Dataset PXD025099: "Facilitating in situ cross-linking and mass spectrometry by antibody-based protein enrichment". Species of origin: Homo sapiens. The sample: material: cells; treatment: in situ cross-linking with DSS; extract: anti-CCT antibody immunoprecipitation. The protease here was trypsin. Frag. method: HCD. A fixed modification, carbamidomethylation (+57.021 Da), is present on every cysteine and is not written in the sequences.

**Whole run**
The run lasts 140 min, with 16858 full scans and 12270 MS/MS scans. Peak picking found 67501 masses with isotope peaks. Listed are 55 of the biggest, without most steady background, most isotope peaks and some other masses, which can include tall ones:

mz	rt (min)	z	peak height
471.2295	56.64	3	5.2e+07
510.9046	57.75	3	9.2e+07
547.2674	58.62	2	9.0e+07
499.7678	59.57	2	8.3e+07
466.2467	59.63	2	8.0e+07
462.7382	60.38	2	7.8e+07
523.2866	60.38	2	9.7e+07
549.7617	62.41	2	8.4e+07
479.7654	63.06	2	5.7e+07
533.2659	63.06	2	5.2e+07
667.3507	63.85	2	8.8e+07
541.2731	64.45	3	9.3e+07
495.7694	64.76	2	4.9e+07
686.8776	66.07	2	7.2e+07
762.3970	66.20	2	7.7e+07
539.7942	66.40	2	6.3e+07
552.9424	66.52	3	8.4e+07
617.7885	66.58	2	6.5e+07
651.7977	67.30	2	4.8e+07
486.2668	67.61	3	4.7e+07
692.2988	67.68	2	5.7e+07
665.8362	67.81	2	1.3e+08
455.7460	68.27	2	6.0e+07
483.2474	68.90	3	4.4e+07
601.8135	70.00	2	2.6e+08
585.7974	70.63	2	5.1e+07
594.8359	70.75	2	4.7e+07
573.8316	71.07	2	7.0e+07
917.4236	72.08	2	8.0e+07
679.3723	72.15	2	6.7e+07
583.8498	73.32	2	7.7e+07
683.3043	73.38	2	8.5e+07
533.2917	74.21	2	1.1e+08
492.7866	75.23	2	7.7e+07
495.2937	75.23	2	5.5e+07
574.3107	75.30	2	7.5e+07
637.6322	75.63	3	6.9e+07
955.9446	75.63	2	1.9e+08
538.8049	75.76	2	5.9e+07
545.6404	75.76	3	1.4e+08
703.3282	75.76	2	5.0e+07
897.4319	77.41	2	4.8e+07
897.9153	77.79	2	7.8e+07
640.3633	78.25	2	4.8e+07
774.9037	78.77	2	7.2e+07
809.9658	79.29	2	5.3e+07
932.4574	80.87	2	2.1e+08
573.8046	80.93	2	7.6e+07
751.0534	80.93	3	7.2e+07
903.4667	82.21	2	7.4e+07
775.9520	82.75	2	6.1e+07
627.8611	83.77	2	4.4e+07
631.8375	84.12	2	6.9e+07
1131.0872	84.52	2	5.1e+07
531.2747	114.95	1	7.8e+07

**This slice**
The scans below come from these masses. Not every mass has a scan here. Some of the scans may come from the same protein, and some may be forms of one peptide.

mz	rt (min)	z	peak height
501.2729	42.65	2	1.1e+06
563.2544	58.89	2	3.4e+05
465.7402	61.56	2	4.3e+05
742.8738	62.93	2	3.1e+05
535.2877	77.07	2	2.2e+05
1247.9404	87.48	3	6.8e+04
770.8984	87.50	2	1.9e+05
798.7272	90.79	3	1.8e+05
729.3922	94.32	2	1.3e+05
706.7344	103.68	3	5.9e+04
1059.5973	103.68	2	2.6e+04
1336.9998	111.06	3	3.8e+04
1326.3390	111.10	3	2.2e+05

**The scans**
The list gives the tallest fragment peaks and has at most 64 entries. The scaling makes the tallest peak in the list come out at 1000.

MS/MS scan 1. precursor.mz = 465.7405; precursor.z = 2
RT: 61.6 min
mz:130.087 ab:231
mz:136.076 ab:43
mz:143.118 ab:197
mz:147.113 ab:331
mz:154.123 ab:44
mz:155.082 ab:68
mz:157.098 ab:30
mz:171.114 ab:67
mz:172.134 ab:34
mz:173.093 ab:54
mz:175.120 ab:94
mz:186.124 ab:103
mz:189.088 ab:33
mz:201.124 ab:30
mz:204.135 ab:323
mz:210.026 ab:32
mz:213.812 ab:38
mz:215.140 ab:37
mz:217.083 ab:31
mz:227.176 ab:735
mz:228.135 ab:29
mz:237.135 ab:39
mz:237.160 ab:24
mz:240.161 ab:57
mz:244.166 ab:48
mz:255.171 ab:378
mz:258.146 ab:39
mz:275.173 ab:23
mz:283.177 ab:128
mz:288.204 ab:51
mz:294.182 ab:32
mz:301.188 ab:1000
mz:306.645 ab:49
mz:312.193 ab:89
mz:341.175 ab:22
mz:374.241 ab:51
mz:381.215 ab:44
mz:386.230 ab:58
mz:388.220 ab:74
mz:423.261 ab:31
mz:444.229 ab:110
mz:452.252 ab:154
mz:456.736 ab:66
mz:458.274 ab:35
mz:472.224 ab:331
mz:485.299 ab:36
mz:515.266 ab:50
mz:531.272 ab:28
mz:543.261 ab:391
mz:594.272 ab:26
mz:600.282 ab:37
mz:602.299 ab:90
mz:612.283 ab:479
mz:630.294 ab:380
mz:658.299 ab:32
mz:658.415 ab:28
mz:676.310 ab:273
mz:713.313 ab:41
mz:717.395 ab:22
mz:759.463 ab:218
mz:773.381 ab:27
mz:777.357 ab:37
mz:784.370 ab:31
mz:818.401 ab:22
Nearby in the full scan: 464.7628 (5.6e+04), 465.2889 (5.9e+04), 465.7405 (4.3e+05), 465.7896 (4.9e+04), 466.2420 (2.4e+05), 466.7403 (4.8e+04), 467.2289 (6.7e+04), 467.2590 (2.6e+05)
Peak annotations:
y1 +K	147.113
y2 +G	204.135
y3 +P	301.188
y4 +S	388.220
b4	472.224
b5 +A	543.261
b6 +S	630.294
b8 +PG	784.370
y1-17	130.087
y2-18	186.124
y3-18	283.177
b6-18	612.283
a4	444.229
a5	515.266
a6	602.299
precursor-18^2	456.736
internal PG	155.082
internal GV	157.098
Best hit: WGVEASPGK (80%)
From: Zinc finger and BTB domain-containing protein 3 (ZBTB3, Q9H5J0), if the peptide is right

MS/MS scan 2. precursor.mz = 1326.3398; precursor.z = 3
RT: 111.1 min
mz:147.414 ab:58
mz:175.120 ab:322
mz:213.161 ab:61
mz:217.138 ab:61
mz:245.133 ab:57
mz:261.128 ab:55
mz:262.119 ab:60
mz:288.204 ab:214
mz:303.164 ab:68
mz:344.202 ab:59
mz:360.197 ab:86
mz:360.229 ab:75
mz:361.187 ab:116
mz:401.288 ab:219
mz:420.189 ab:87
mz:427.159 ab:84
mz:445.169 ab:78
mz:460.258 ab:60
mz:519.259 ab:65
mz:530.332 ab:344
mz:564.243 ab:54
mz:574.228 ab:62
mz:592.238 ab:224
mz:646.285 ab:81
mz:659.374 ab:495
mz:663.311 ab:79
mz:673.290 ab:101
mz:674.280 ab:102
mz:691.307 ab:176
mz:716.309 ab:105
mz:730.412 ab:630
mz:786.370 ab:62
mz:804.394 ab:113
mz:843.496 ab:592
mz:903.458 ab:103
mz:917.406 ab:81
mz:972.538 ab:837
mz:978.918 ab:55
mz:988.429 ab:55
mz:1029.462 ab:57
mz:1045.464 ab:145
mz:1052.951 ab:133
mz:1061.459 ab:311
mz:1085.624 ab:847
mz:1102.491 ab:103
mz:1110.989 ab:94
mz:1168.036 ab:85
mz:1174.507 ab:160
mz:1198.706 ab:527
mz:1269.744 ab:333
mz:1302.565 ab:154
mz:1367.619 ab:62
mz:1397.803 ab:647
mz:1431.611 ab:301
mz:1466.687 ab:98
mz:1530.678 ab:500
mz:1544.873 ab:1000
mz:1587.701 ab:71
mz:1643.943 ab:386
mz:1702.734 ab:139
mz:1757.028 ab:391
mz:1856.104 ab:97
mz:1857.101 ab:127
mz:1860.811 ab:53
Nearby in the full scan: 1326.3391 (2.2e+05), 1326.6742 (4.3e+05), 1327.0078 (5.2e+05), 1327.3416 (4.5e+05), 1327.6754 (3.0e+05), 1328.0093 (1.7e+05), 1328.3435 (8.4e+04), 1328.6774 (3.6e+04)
Peak annotations:
y1 +R	175.120
y2 +L	288.204
y3 +L	401.288
y4 +E	530.332
y5 +E	659.374
y6 +A	730.412
y7 +L	843.496
y8 +E	972.538
y9 +L	1085.624
y10 +L	1198.706
y11 +A	1269.744
y13 +AG	1397.803
y14 +F	1544.873
y15 +V	1643.943
y16 +L	1757.028
y17 +V	1856.104
b2 +MI	245.133
b3 +V	344.202
b7	786.370
b8 +M	917.406
b9 +Q	1045.464
b10 +E	1174.507
b11 +Q	1302.565
b12 +E	1431.611
b12^2	716.309
b13 +V	1530.678
b14 +G	1587.701
b15 +D	1702.734
b17 +GT	1860.811
b19^2 +NF	1061.459
b20^2 +V	1110.989
b12-64	1367.619
b13-64	1466.687
b18-18^2	978.918
b19-17^2	1052.951
a2	217.138
internal IV	213.161
internal NF	262.119
internal IVM(ox)	360.197
internal FVL	360.229
internal NFV	361.187
internal GTNF	420.189
y17 M+1	1857.101
Best hit: MIVM(ox)ASHMQEQEVGDGTNFVLVFAGALLELAEELLR (65%); or M(ox)IVMASHMQEQEVGDGTNFVLVFAGALLELAEELLR (25%); or MIVMASHM(ox)QEQEVGDGTNFVLVFAGALLELAEELLR (10%)
From: T-complex protein 1 subunit theta (CCT8, P50990)

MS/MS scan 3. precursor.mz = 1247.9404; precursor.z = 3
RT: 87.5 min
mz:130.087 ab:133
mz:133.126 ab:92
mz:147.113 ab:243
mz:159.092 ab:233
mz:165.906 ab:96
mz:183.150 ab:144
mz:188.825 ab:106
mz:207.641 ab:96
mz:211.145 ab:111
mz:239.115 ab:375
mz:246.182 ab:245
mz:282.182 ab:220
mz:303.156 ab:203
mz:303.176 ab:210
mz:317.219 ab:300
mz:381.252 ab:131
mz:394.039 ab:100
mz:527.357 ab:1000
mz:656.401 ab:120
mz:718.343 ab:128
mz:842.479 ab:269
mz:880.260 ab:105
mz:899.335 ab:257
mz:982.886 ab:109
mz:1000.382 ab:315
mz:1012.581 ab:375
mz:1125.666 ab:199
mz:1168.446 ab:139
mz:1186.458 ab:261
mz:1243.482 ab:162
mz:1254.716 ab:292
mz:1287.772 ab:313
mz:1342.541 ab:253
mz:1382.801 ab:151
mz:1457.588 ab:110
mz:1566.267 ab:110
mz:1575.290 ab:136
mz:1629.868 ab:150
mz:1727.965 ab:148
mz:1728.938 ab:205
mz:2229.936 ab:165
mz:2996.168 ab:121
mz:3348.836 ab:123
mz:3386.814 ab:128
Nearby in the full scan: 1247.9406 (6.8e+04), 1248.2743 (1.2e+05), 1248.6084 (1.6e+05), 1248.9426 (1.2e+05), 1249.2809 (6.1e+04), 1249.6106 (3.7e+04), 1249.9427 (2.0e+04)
Peak annotations:
y1 +K	147.113
y2 +V	246.182
y3 +A	317.219
y5 +PL	527.357
y6 +E	656.401
y7 +W	842.479
y9 +GI	1012.581
y10 +L	1125.666
y11 +E	1254.716
y12 +K	1382.801
y15 +VDM	1727.965
b2 +HT	239.115
b7	899.335
b8 +T	1000.382
b9 +W	1186.458
b10 +G	1243.482
b11 +V	1342.541
y1-17	130.087
b9-18	1168.446
internal PL-28	183.150
internal PL	211.145
internal PLA	282.182
internal PLAV	381.252
imm. W	159.092
Best hit: HTQENCETWGVNGETGTLVDMKELGIWEPLAVK (99%)
From: T-complex protein 1 subunit gamma (CCT3, P49368)

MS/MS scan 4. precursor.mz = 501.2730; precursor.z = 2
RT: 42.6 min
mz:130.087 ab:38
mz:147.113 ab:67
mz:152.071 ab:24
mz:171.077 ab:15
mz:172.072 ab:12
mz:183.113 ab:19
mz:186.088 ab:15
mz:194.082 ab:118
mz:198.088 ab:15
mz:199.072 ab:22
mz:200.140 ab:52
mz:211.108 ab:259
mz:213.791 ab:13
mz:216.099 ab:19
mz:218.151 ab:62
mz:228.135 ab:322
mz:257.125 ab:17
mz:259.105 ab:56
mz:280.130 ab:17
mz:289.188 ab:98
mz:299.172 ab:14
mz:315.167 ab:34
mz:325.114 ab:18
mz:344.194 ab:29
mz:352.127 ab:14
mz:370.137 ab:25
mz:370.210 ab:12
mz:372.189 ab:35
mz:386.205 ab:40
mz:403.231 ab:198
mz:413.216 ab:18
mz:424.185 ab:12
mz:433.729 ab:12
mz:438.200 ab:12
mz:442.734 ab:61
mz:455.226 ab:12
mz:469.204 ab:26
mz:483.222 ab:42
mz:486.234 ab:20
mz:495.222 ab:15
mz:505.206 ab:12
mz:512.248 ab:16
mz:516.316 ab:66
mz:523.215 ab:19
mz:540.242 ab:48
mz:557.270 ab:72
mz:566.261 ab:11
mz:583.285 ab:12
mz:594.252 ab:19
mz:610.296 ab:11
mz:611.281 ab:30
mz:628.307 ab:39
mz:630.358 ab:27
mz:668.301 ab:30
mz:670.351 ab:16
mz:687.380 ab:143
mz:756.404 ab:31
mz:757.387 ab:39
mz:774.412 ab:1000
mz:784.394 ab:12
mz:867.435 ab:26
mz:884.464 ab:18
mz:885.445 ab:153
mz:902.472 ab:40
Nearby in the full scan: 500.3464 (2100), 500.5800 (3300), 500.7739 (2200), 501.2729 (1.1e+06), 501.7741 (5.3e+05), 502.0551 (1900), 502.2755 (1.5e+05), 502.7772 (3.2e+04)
Peak annotations:
y1 +K	147.113
y2 +A	218.151
y3 +A	289.188
y4 +N	403.231
y5 +I	516.316
y6 +N	630.358
y7 +G	687.380
y7^2	344.194
y8 +S	774.412
y9 +Q	902.472
b2 +VQ	228.135
b3 +S	315.167
b4 +G	372.189
b5 +N	486.234
b8 +INA	784.394
y1-17	130.087
y4-17	386.205
y7-17	670.351
y8-18	756.404
y8-17	757.387
y9-18	884.464
y9-17	885.445
y9-18^2	442.734
b2-17	211.108
b5-17	469.204
a2	200.140
internal GN	172.072
internal NA	186.088
internal QS-18	198.088
internal QS	216.099
internal NAA	257.125
internal SGN	259.105
internal INA	299.172
internal INAA	370.210
internal NINA	413.216
Best hit: VQSGNINAAK (99%)
From: T-complex protein 1 subunit gamma (CCT3, P49368)

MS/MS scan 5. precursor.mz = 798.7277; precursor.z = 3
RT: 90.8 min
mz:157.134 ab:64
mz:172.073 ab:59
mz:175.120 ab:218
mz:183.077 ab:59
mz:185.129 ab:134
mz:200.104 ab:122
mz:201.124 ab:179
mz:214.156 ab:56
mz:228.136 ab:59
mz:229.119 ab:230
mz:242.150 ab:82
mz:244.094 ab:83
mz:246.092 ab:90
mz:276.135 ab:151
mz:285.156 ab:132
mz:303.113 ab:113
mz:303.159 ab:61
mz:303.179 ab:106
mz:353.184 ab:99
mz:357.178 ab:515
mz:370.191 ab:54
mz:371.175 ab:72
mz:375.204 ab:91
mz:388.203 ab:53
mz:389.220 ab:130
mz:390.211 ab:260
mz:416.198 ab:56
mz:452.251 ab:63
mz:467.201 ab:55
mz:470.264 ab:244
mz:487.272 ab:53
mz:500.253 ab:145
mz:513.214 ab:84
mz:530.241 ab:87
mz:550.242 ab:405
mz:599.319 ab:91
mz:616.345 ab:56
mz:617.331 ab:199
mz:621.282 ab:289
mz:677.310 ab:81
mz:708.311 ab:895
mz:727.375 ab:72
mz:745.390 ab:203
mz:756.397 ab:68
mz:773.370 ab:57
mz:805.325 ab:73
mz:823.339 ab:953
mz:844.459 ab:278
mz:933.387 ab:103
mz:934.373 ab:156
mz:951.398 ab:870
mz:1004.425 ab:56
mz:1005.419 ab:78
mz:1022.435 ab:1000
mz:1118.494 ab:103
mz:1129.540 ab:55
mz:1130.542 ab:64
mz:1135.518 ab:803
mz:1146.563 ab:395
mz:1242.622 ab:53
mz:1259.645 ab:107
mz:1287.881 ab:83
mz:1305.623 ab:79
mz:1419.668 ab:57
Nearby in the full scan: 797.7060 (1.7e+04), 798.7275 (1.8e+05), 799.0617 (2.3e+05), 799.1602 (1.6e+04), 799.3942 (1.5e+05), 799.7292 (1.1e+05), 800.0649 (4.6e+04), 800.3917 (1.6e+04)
Peak annotations:
y1 +R	175.120
y2 +Q	303.179
y3 +S	390.211
y4 +C	550.242
y5 +A	621.282
y6 +S	708.311
y7 +D	823.339
y8 +Q	951.398
y9 +A	1022.435
y10 +L	1135.518
y12 +GI	1305.623
y13 +N	1419.668
b2 +VE	229.119
b3 +Q	357.178
b4 +L	470.264
b5 +F	617.331
b6 +Q	745.390
b7 +V	844.459
b10 +MNG	1146.563
b11 +I	1259.645
y7-18	805.325
y8-18	933.387
y8-17	934.373
y8-18^2	467.201
y9-18	1004.425
y10-17	1118.494
b4-18	452.251
b5-18	599.319
b6-18	727.375
b10-17	1129.540
b11-17	1242.622
a2	201.124
internal LA-28	157.134
internal NG	172.073
internal LA	185.129
internal AQ	200.104
internal QL-28	214.156
internal QV	228.136
internal QL	242.150
internal QD	244.094
internal MN	246.092
internal FQ	276.135
internal NGI	285.156
internal MNG	303.113
internal FQV	375.204
internal QLF	389.220
internal MNGI	416.198
b10-17 M+1	1130.542
Best hit: VEQLFQVMNGILAQDSACSQR (99%)
From: DNA-dependent protein kinase catalytic subunit (PRKDC, P78527)

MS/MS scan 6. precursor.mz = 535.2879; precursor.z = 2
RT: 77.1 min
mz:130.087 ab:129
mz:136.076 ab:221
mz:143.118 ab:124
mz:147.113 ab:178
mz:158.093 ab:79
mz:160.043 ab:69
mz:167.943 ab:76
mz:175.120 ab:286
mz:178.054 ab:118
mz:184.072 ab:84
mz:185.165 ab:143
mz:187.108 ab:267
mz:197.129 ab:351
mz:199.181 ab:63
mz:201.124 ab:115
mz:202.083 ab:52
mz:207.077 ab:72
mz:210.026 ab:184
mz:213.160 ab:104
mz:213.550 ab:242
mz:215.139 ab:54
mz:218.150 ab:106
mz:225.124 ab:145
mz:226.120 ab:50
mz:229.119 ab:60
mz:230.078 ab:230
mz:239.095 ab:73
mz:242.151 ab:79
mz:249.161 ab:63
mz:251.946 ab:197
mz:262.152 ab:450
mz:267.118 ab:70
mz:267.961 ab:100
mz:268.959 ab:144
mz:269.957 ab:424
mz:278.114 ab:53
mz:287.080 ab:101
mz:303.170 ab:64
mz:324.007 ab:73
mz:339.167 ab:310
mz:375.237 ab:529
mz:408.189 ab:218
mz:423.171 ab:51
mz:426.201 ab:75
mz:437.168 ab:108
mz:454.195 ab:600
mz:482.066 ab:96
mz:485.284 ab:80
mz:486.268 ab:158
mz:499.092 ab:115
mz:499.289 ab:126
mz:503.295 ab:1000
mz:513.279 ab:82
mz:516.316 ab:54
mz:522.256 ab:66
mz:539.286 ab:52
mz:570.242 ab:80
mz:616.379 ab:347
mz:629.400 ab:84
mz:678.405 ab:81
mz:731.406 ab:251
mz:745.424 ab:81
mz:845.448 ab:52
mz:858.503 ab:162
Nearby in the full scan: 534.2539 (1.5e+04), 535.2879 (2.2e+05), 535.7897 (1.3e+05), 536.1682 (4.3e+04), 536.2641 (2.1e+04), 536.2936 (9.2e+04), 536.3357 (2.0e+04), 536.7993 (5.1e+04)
Peak annotations:
y1 +R	175.120
y2 +S	262.152
y3 +L	375.237
y4 +Q	503.295
y5 +I	616.379
y6 +D	731.406
y7 +N	845.448
b2 +(pyro)-QI	225.124
b3 +N	339.167
b4 +D	454.195
y1-17	158.093
y4-18	485.284
y4-17	486.268
b4-17	437.168
a2	197.129
a4	426.201
internal LS	201.124
internal ND-28	202.083
internal DI	229.119
internal ND	230.078
internal IQ	242.151
Best hit: (pyro)-QINDIQLSR (99%)
From: Eukaryotic translation initiation factor 3 subunit I (EIF3I, Q13347)

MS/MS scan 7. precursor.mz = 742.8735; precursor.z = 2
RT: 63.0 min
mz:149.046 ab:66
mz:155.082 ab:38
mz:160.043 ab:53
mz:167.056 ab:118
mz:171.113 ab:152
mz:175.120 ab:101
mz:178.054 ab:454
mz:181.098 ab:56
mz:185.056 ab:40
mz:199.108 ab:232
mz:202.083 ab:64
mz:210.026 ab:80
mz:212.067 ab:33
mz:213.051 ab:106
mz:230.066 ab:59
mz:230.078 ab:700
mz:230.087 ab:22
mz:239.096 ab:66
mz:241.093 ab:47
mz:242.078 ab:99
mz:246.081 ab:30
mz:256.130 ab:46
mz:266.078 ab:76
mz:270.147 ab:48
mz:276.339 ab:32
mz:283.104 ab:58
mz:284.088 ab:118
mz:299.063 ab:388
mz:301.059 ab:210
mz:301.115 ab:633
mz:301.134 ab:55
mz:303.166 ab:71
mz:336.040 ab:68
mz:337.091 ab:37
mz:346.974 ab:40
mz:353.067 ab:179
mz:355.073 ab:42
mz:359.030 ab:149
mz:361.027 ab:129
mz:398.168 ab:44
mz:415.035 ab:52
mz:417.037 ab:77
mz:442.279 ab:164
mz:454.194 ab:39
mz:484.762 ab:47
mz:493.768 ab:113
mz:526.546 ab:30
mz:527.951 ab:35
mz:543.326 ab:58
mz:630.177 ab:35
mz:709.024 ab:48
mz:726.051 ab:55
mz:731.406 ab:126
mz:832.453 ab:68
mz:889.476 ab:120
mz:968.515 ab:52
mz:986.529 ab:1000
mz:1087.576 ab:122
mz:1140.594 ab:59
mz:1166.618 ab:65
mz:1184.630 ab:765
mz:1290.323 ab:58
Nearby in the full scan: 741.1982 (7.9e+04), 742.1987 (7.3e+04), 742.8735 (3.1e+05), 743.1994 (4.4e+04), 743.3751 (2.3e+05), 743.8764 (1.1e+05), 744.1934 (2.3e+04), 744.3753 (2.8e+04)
Peak annotations:
y1 +R	175.120
y4 +PGL	442.279
y5 +T	543.326
y7 +ST	731.406
y8 +T	832.453
y9 +G	889.476
y10 +P	986.529
y10^2	493.768
y11 +T	1087.576
y12 +P	1184.630
b2 +ND	230.078
b3 +A	301.115
b4 +P	398.168
y10-18	968.515
y10-18^2	484.762
y12-18	1166.618
b2-18	212.067
b2-17	213.051
b3-18	283.104
b3-17	284.088
a2	202.083
internal PG	155.082
internal GL	171.113
internal PT-18	181.098
internal PT	199.108
internal TPG	256.130
internal APT	270.147
Best hit: NDAPTPGTSTTPGLR (99%)
From: Transducin-like enhancer protein 3 (TLE3, Q04726)

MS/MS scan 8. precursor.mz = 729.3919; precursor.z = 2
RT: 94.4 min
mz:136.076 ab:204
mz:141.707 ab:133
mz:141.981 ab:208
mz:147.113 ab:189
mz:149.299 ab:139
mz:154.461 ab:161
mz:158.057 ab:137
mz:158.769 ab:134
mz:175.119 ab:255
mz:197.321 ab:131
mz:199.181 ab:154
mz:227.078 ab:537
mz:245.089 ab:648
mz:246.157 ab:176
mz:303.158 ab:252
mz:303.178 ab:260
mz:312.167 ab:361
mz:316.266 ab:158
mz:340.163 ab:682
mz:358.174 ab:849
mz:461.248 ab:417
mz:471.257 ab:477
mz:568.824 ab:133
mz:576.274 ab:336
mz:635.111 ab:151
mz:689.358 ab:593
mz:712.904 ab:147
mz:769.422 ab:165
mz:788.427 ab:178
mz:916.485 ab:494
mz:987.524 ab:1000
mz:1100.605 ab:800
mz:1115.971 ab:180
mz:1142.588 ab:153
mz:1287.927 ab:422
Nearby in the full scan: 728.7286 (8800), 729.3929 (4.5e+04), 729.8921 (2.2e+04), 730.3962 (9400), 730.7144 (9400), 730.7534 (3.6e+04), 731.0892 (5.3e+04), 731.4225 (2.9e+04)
Peak annotations:
y1 +R	175.119
y2 +A	246.157
y4 +QS	461.248
y5 +D	576.274
y6 +L	689.358
y7 +V	788.427
y8 +Q	916.485
y9 +A	987.524
y10 +L	1100.605
b1 +(carb)-N	158.057
b2 +S	245.089
b3 +I	358.174
b4 +L	471.257
b7 +AQV	769.422
b2-18	227.078
b3-18	340.163
Best hit: (carb)-NSILAQVLDQSAR (90%)
From: Programmed cell death protein 5 (PDCD5, O14737)

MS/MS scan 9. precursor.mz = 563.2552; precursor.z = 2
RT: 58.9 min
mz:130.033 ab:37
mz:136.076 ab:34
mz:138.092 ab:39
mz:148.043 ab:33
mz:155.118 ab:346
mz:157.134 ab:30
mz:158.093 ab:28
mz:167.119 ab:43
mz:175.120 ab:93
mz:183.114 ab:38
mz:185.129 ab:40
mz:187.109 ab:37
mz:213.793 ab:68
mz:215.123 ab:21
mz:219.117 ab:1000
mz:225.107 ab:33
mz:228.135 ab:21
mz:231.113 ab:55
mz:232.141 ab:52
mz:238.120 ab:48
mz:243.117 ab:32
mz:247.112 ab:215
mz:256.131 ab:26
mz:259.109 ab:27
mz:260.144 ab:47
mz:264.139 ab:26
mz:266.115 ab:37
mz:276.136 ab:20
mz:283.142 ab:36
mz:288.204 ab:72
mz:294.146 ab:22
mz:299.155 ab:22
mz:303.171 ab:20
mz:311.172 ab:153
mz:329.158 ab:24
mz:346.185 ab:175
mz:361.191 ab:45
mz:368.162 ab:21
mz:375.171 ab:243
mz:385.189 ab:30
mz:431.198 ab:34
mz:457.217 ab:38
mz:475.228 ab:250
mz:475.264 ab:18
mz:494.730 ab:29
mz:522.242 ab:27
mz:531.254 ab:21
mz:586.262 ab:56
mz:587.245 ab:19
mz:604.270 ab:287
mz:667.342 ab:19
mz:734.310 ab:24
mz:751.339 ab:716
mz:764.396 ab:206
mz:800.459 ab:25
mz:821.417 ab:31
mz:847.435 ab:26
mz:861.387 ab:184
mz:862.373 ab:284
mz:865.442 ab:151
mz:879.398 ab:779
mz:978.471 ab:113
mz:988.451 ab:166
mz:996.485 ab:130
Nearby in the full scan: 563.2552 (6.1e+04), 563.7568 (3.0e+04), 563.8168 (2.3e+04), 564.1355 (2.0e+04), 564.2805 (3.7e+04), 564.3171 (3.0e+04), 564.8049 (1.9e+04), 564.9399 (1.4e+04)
Peak annotations:
y1 +R	175.120
y2 +G	232.141
y3 +N	346.185
y4 +E	475.228
y4^2	238.120
y5 +E	604.270
y6 +F	751.339
y7 +Q	879.398
y8 +V	978.471
b2 +M(ox)V	247.112
b3 +Q	375.171
b4 +F	522.242
y1-17	158.093
y3-17	329.158
y4-18	457.217
y5-18	586.262
y5-17	587.245
y6-17	734.310
y7-18	861.387
y7-17	862.373
y7-18^2	431.198
b2-64	183.114
b3-64	311.172
a2	219.117
precursor-64^2	531.254
internal VQ	228.135
internal QF	276.136
Best hit: M(ox)VQFEENGR (99%)
From: T-complex protein 1 subunit gamma (CCT3, P49368)
Probably co-isolated: KMTPSYEIR, charge 2, m/z 562.79; its peaks: b2 260.144, y2 288.204, b3 361.191, y5 667.342, y6 764.396, y7 865.442, y8 996.485

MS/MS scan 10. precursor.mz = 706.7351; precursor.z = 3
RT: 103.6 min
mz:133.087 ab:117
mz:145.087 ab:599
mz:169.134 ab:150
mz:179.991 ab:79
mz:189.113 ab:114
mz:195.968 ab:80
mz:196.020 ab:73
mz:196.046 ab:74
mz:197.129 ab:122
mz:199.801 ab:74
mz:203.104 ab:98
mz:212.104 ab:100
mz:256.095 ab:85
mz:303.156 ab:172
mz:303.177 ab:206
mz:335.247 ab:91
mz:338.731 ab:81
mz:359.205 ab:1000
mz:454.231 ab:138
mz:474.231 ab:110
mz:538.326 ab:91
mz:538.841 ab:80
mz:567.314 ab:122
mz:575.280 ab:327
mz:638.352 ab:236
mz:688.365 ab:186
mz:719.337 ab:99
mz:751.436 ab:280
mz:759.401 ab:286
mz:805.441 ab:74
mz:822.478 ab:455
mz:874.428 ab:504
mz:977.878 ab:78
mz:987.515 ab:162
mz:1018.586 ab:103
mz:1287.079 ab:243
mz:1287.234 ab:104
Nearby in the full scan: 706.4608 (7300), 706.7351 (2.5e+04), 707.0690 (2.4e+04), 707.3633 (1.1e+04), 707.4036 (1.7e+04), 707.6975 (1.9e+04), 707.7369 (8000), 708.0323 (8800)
Peak annotations:
y3 +PSR	359.205
y4 +D	474.231
y5 +T	575.280
y6 +L	688.365
y7 +A	759.401
y8 +D	874.428
y9 +L	987.515
b2 +NP	212.104
b4 +EI	454.231
b5 +L	567.314
b6 +A	638.352
b7 +I	751.436
b8 +A	822.478
b10 +PV	1018.586
b8-17	805.441
internal PV-28	169.134
internal PV	197.129
internal PVLLD	538.326
Best hit: NPEILAIAPVLLDALTDPSR (99%)
From: Stalled ribosome sensor GCN1 (GCN1, Q92616)

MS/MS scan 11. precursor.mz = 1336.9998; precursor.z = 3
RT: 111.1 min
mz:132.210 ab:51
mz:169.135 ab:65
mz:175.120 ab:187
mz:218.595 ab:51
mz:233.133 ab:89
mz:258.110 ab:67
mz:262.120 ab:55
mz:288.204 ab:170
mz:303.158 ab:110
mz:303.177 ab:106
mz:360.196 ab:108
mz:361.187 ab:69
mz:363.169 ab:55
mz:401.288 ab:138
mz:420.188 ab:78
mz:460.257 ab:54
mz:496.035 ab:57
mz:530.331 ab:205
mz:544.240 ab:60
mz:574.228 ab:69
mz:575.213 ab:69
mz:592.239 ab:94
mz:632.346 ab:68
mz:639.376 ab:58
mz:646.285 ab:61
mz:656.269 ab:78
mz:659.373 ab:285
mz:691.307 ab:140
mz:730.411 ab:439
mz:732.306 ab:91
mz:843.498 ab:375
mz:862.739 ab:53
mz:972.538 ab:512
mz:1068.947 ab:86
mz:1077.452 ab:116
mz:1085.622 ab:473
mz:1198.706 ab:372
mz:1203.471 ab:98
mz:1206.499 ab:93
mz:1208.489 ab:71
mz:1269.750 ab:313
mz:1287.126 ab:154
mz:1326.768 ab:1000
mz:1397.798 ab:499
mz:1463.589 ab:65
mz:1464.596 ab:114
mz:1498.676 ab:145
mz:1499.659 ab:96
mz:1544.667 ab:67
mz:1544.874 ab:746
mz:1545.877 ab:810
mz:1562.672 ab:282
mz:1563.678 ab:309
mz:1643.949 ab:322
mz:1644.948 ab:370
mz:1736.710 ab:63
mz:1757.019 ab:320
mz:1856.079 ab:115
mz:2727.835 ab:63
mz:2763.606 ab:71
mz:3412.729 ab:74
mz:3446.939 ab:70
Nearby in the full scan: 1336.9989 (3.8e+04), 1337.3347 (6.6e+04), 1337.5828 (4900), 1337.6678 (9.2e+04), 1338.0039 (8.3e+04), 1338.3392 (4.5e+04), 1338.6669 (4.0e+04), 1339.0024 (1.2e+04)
Peak annotations:
y1 +R	175.120
y2 +L	288.204
y3 +L	401.288
y4 +E	530.331
y5 +E	659.373
y6 +A	730.411
y7 +L	843.498
y8 +E	972.538
y9 +L	1085.622
y10 +L	1198.706
y11 +A	1269.750
y12 +G	1326.768
y13 +A	1397.798
y14 +F	1544.874
y15 +V	1643.949
y16 +L	1757.019
y17 +V	1856.079
b3 +M(ox)IV	360.196
b9	1077.452
b10 +E	1206.499
b12 +QE	1463.589
b12^2	732.306
b13 +V	1562.672
b13-64	1498.676
b13-18	1544.667
b19-17^2	1068.947
a2	233.133
internal QE	258.110
internal NF	262.120
internal NFV	361.187
internal TNF	363.169
internal GTNF	420.188
b12 M+1	1464.596
y14 M+1	1545.877
b13 M+1	1563.678
y15 M+1	1644.948
Best hit: M(ox)IVM(diox)ASHMQEQEVGDGTNFVLVFAGALLELAEELLR (40%); or M(ox)IVMASHM(diox)QEQEVGDGTNFVLVFAGALLELAEELLR (40%); or MIVM(diox)ASHM(ox)QEQEVGDGTNFVLVFAGALLELAEELLR (5%)
From: T-complex protein 1 subunit theta (CCT8, P50990)

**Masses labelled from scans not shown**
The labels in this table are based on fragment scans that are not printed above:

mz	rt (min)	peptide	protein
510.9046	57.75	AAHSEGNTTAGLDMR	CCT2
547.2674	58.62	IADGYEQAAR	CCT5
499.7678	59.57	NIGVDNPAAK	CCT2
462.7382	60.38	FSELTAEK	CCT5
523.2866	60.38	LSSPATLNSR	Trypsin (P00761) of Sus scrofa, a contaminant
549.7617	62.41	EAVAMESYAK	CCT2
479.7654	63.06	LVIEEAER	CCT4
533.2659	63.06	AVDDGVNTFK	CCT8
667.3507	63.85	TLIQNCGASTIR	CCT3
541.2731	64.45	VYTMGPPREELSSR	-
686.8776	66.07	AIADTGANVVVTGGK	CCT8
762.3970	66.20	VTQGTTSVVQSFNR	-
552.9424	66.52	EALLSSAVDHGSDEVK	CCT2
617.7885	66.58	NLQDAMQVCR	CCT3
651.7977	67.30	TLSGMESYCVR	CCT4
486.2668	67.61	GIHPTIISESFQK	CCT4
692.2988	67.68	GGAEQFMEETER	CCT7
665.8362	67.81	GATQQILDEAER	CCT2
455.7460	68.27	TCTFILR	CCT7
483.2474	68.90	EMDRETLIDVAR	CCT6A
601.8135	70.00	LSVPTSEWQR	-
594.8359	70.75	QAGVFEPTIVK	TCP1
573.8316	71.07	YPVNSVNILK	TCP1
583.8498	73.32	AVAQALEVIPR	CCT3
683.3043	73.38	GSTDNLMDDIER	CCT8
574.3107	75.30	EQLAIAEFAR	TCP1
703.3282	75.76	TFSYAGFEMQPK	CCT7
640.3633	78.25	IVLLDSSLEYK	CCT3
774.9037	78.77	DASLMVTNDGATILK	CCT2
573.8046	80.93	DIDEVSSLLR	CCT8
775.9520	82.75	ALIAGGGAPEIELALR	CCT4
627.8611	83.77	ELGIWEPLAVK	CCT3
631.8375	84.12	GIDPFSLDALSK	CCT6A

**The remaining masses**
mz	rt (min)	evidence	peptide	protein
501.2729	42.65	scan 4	VQSGNINAAK	CCT3
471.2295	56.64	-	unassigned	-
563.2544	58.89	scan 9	M(ox)VQFEENGR	CCT3
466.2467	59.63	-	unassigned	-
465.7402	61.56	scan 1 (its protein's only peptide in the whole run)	WGVEASPGK (uncertain)	ZBTB3, if the peptide is right (rests on one peptide)
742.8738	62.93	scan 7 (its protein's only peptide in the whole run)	NDAPTPGTSTTPGLR	TLE3 (rests on one peptide)
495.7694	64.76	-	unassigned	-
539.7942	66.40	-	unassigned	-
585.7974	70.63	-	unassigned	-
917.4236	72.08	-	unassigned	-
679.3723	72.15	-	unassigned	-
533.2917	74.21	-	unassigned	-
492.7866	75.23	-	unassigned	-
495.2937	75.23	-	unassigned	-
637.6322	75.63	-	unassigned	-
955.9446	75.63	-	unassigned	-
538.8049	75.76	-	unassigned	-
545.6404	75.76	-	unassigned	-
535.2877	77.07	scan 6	(pyro)-QINDIQLSR	EIF3I
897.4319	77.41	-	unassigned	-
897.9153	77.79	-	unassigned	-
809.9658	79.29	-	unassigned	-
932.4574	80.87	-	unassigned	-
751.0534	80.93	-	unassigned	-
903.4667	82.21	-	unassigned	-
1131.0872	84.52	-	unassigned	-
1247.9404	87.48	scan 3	HTQENCETWGVNGETGTLVDMKELGIWEPLAVK	CCT3
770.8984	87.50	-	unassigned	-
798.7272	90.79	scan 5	VEQLFQVMNGILAQDSACSQR	PRKDC
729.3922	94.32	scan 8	(carb)-NSILAQVLDQSAR	PDCD5
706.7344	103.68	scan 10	NPEILAIAPVLLDALTDPSR	GCN1
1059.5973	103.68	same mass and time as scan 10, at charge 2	NPEILAIAPVLLDALTDPSR	GCN1
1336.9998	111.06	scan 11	M(ox)IVM(diox)ASHMQEQEVGDGTNFVLVFAGALLELAEELLR (site uncertain)	CCT8
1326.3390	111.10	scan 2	MIVM(ox)ASHMQEQEVGDGTNFVLVFAGALLELAEELLR (site uncertain)	CCT8
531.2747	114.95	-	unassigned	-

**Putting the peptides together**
- Scans 3, 4 and 9: 3 peptides of T-complex protein 1 subunit gamma (CCT3, P49368). These scans cover residues 22-31, 182-190 and 470-502 of its 545 residues.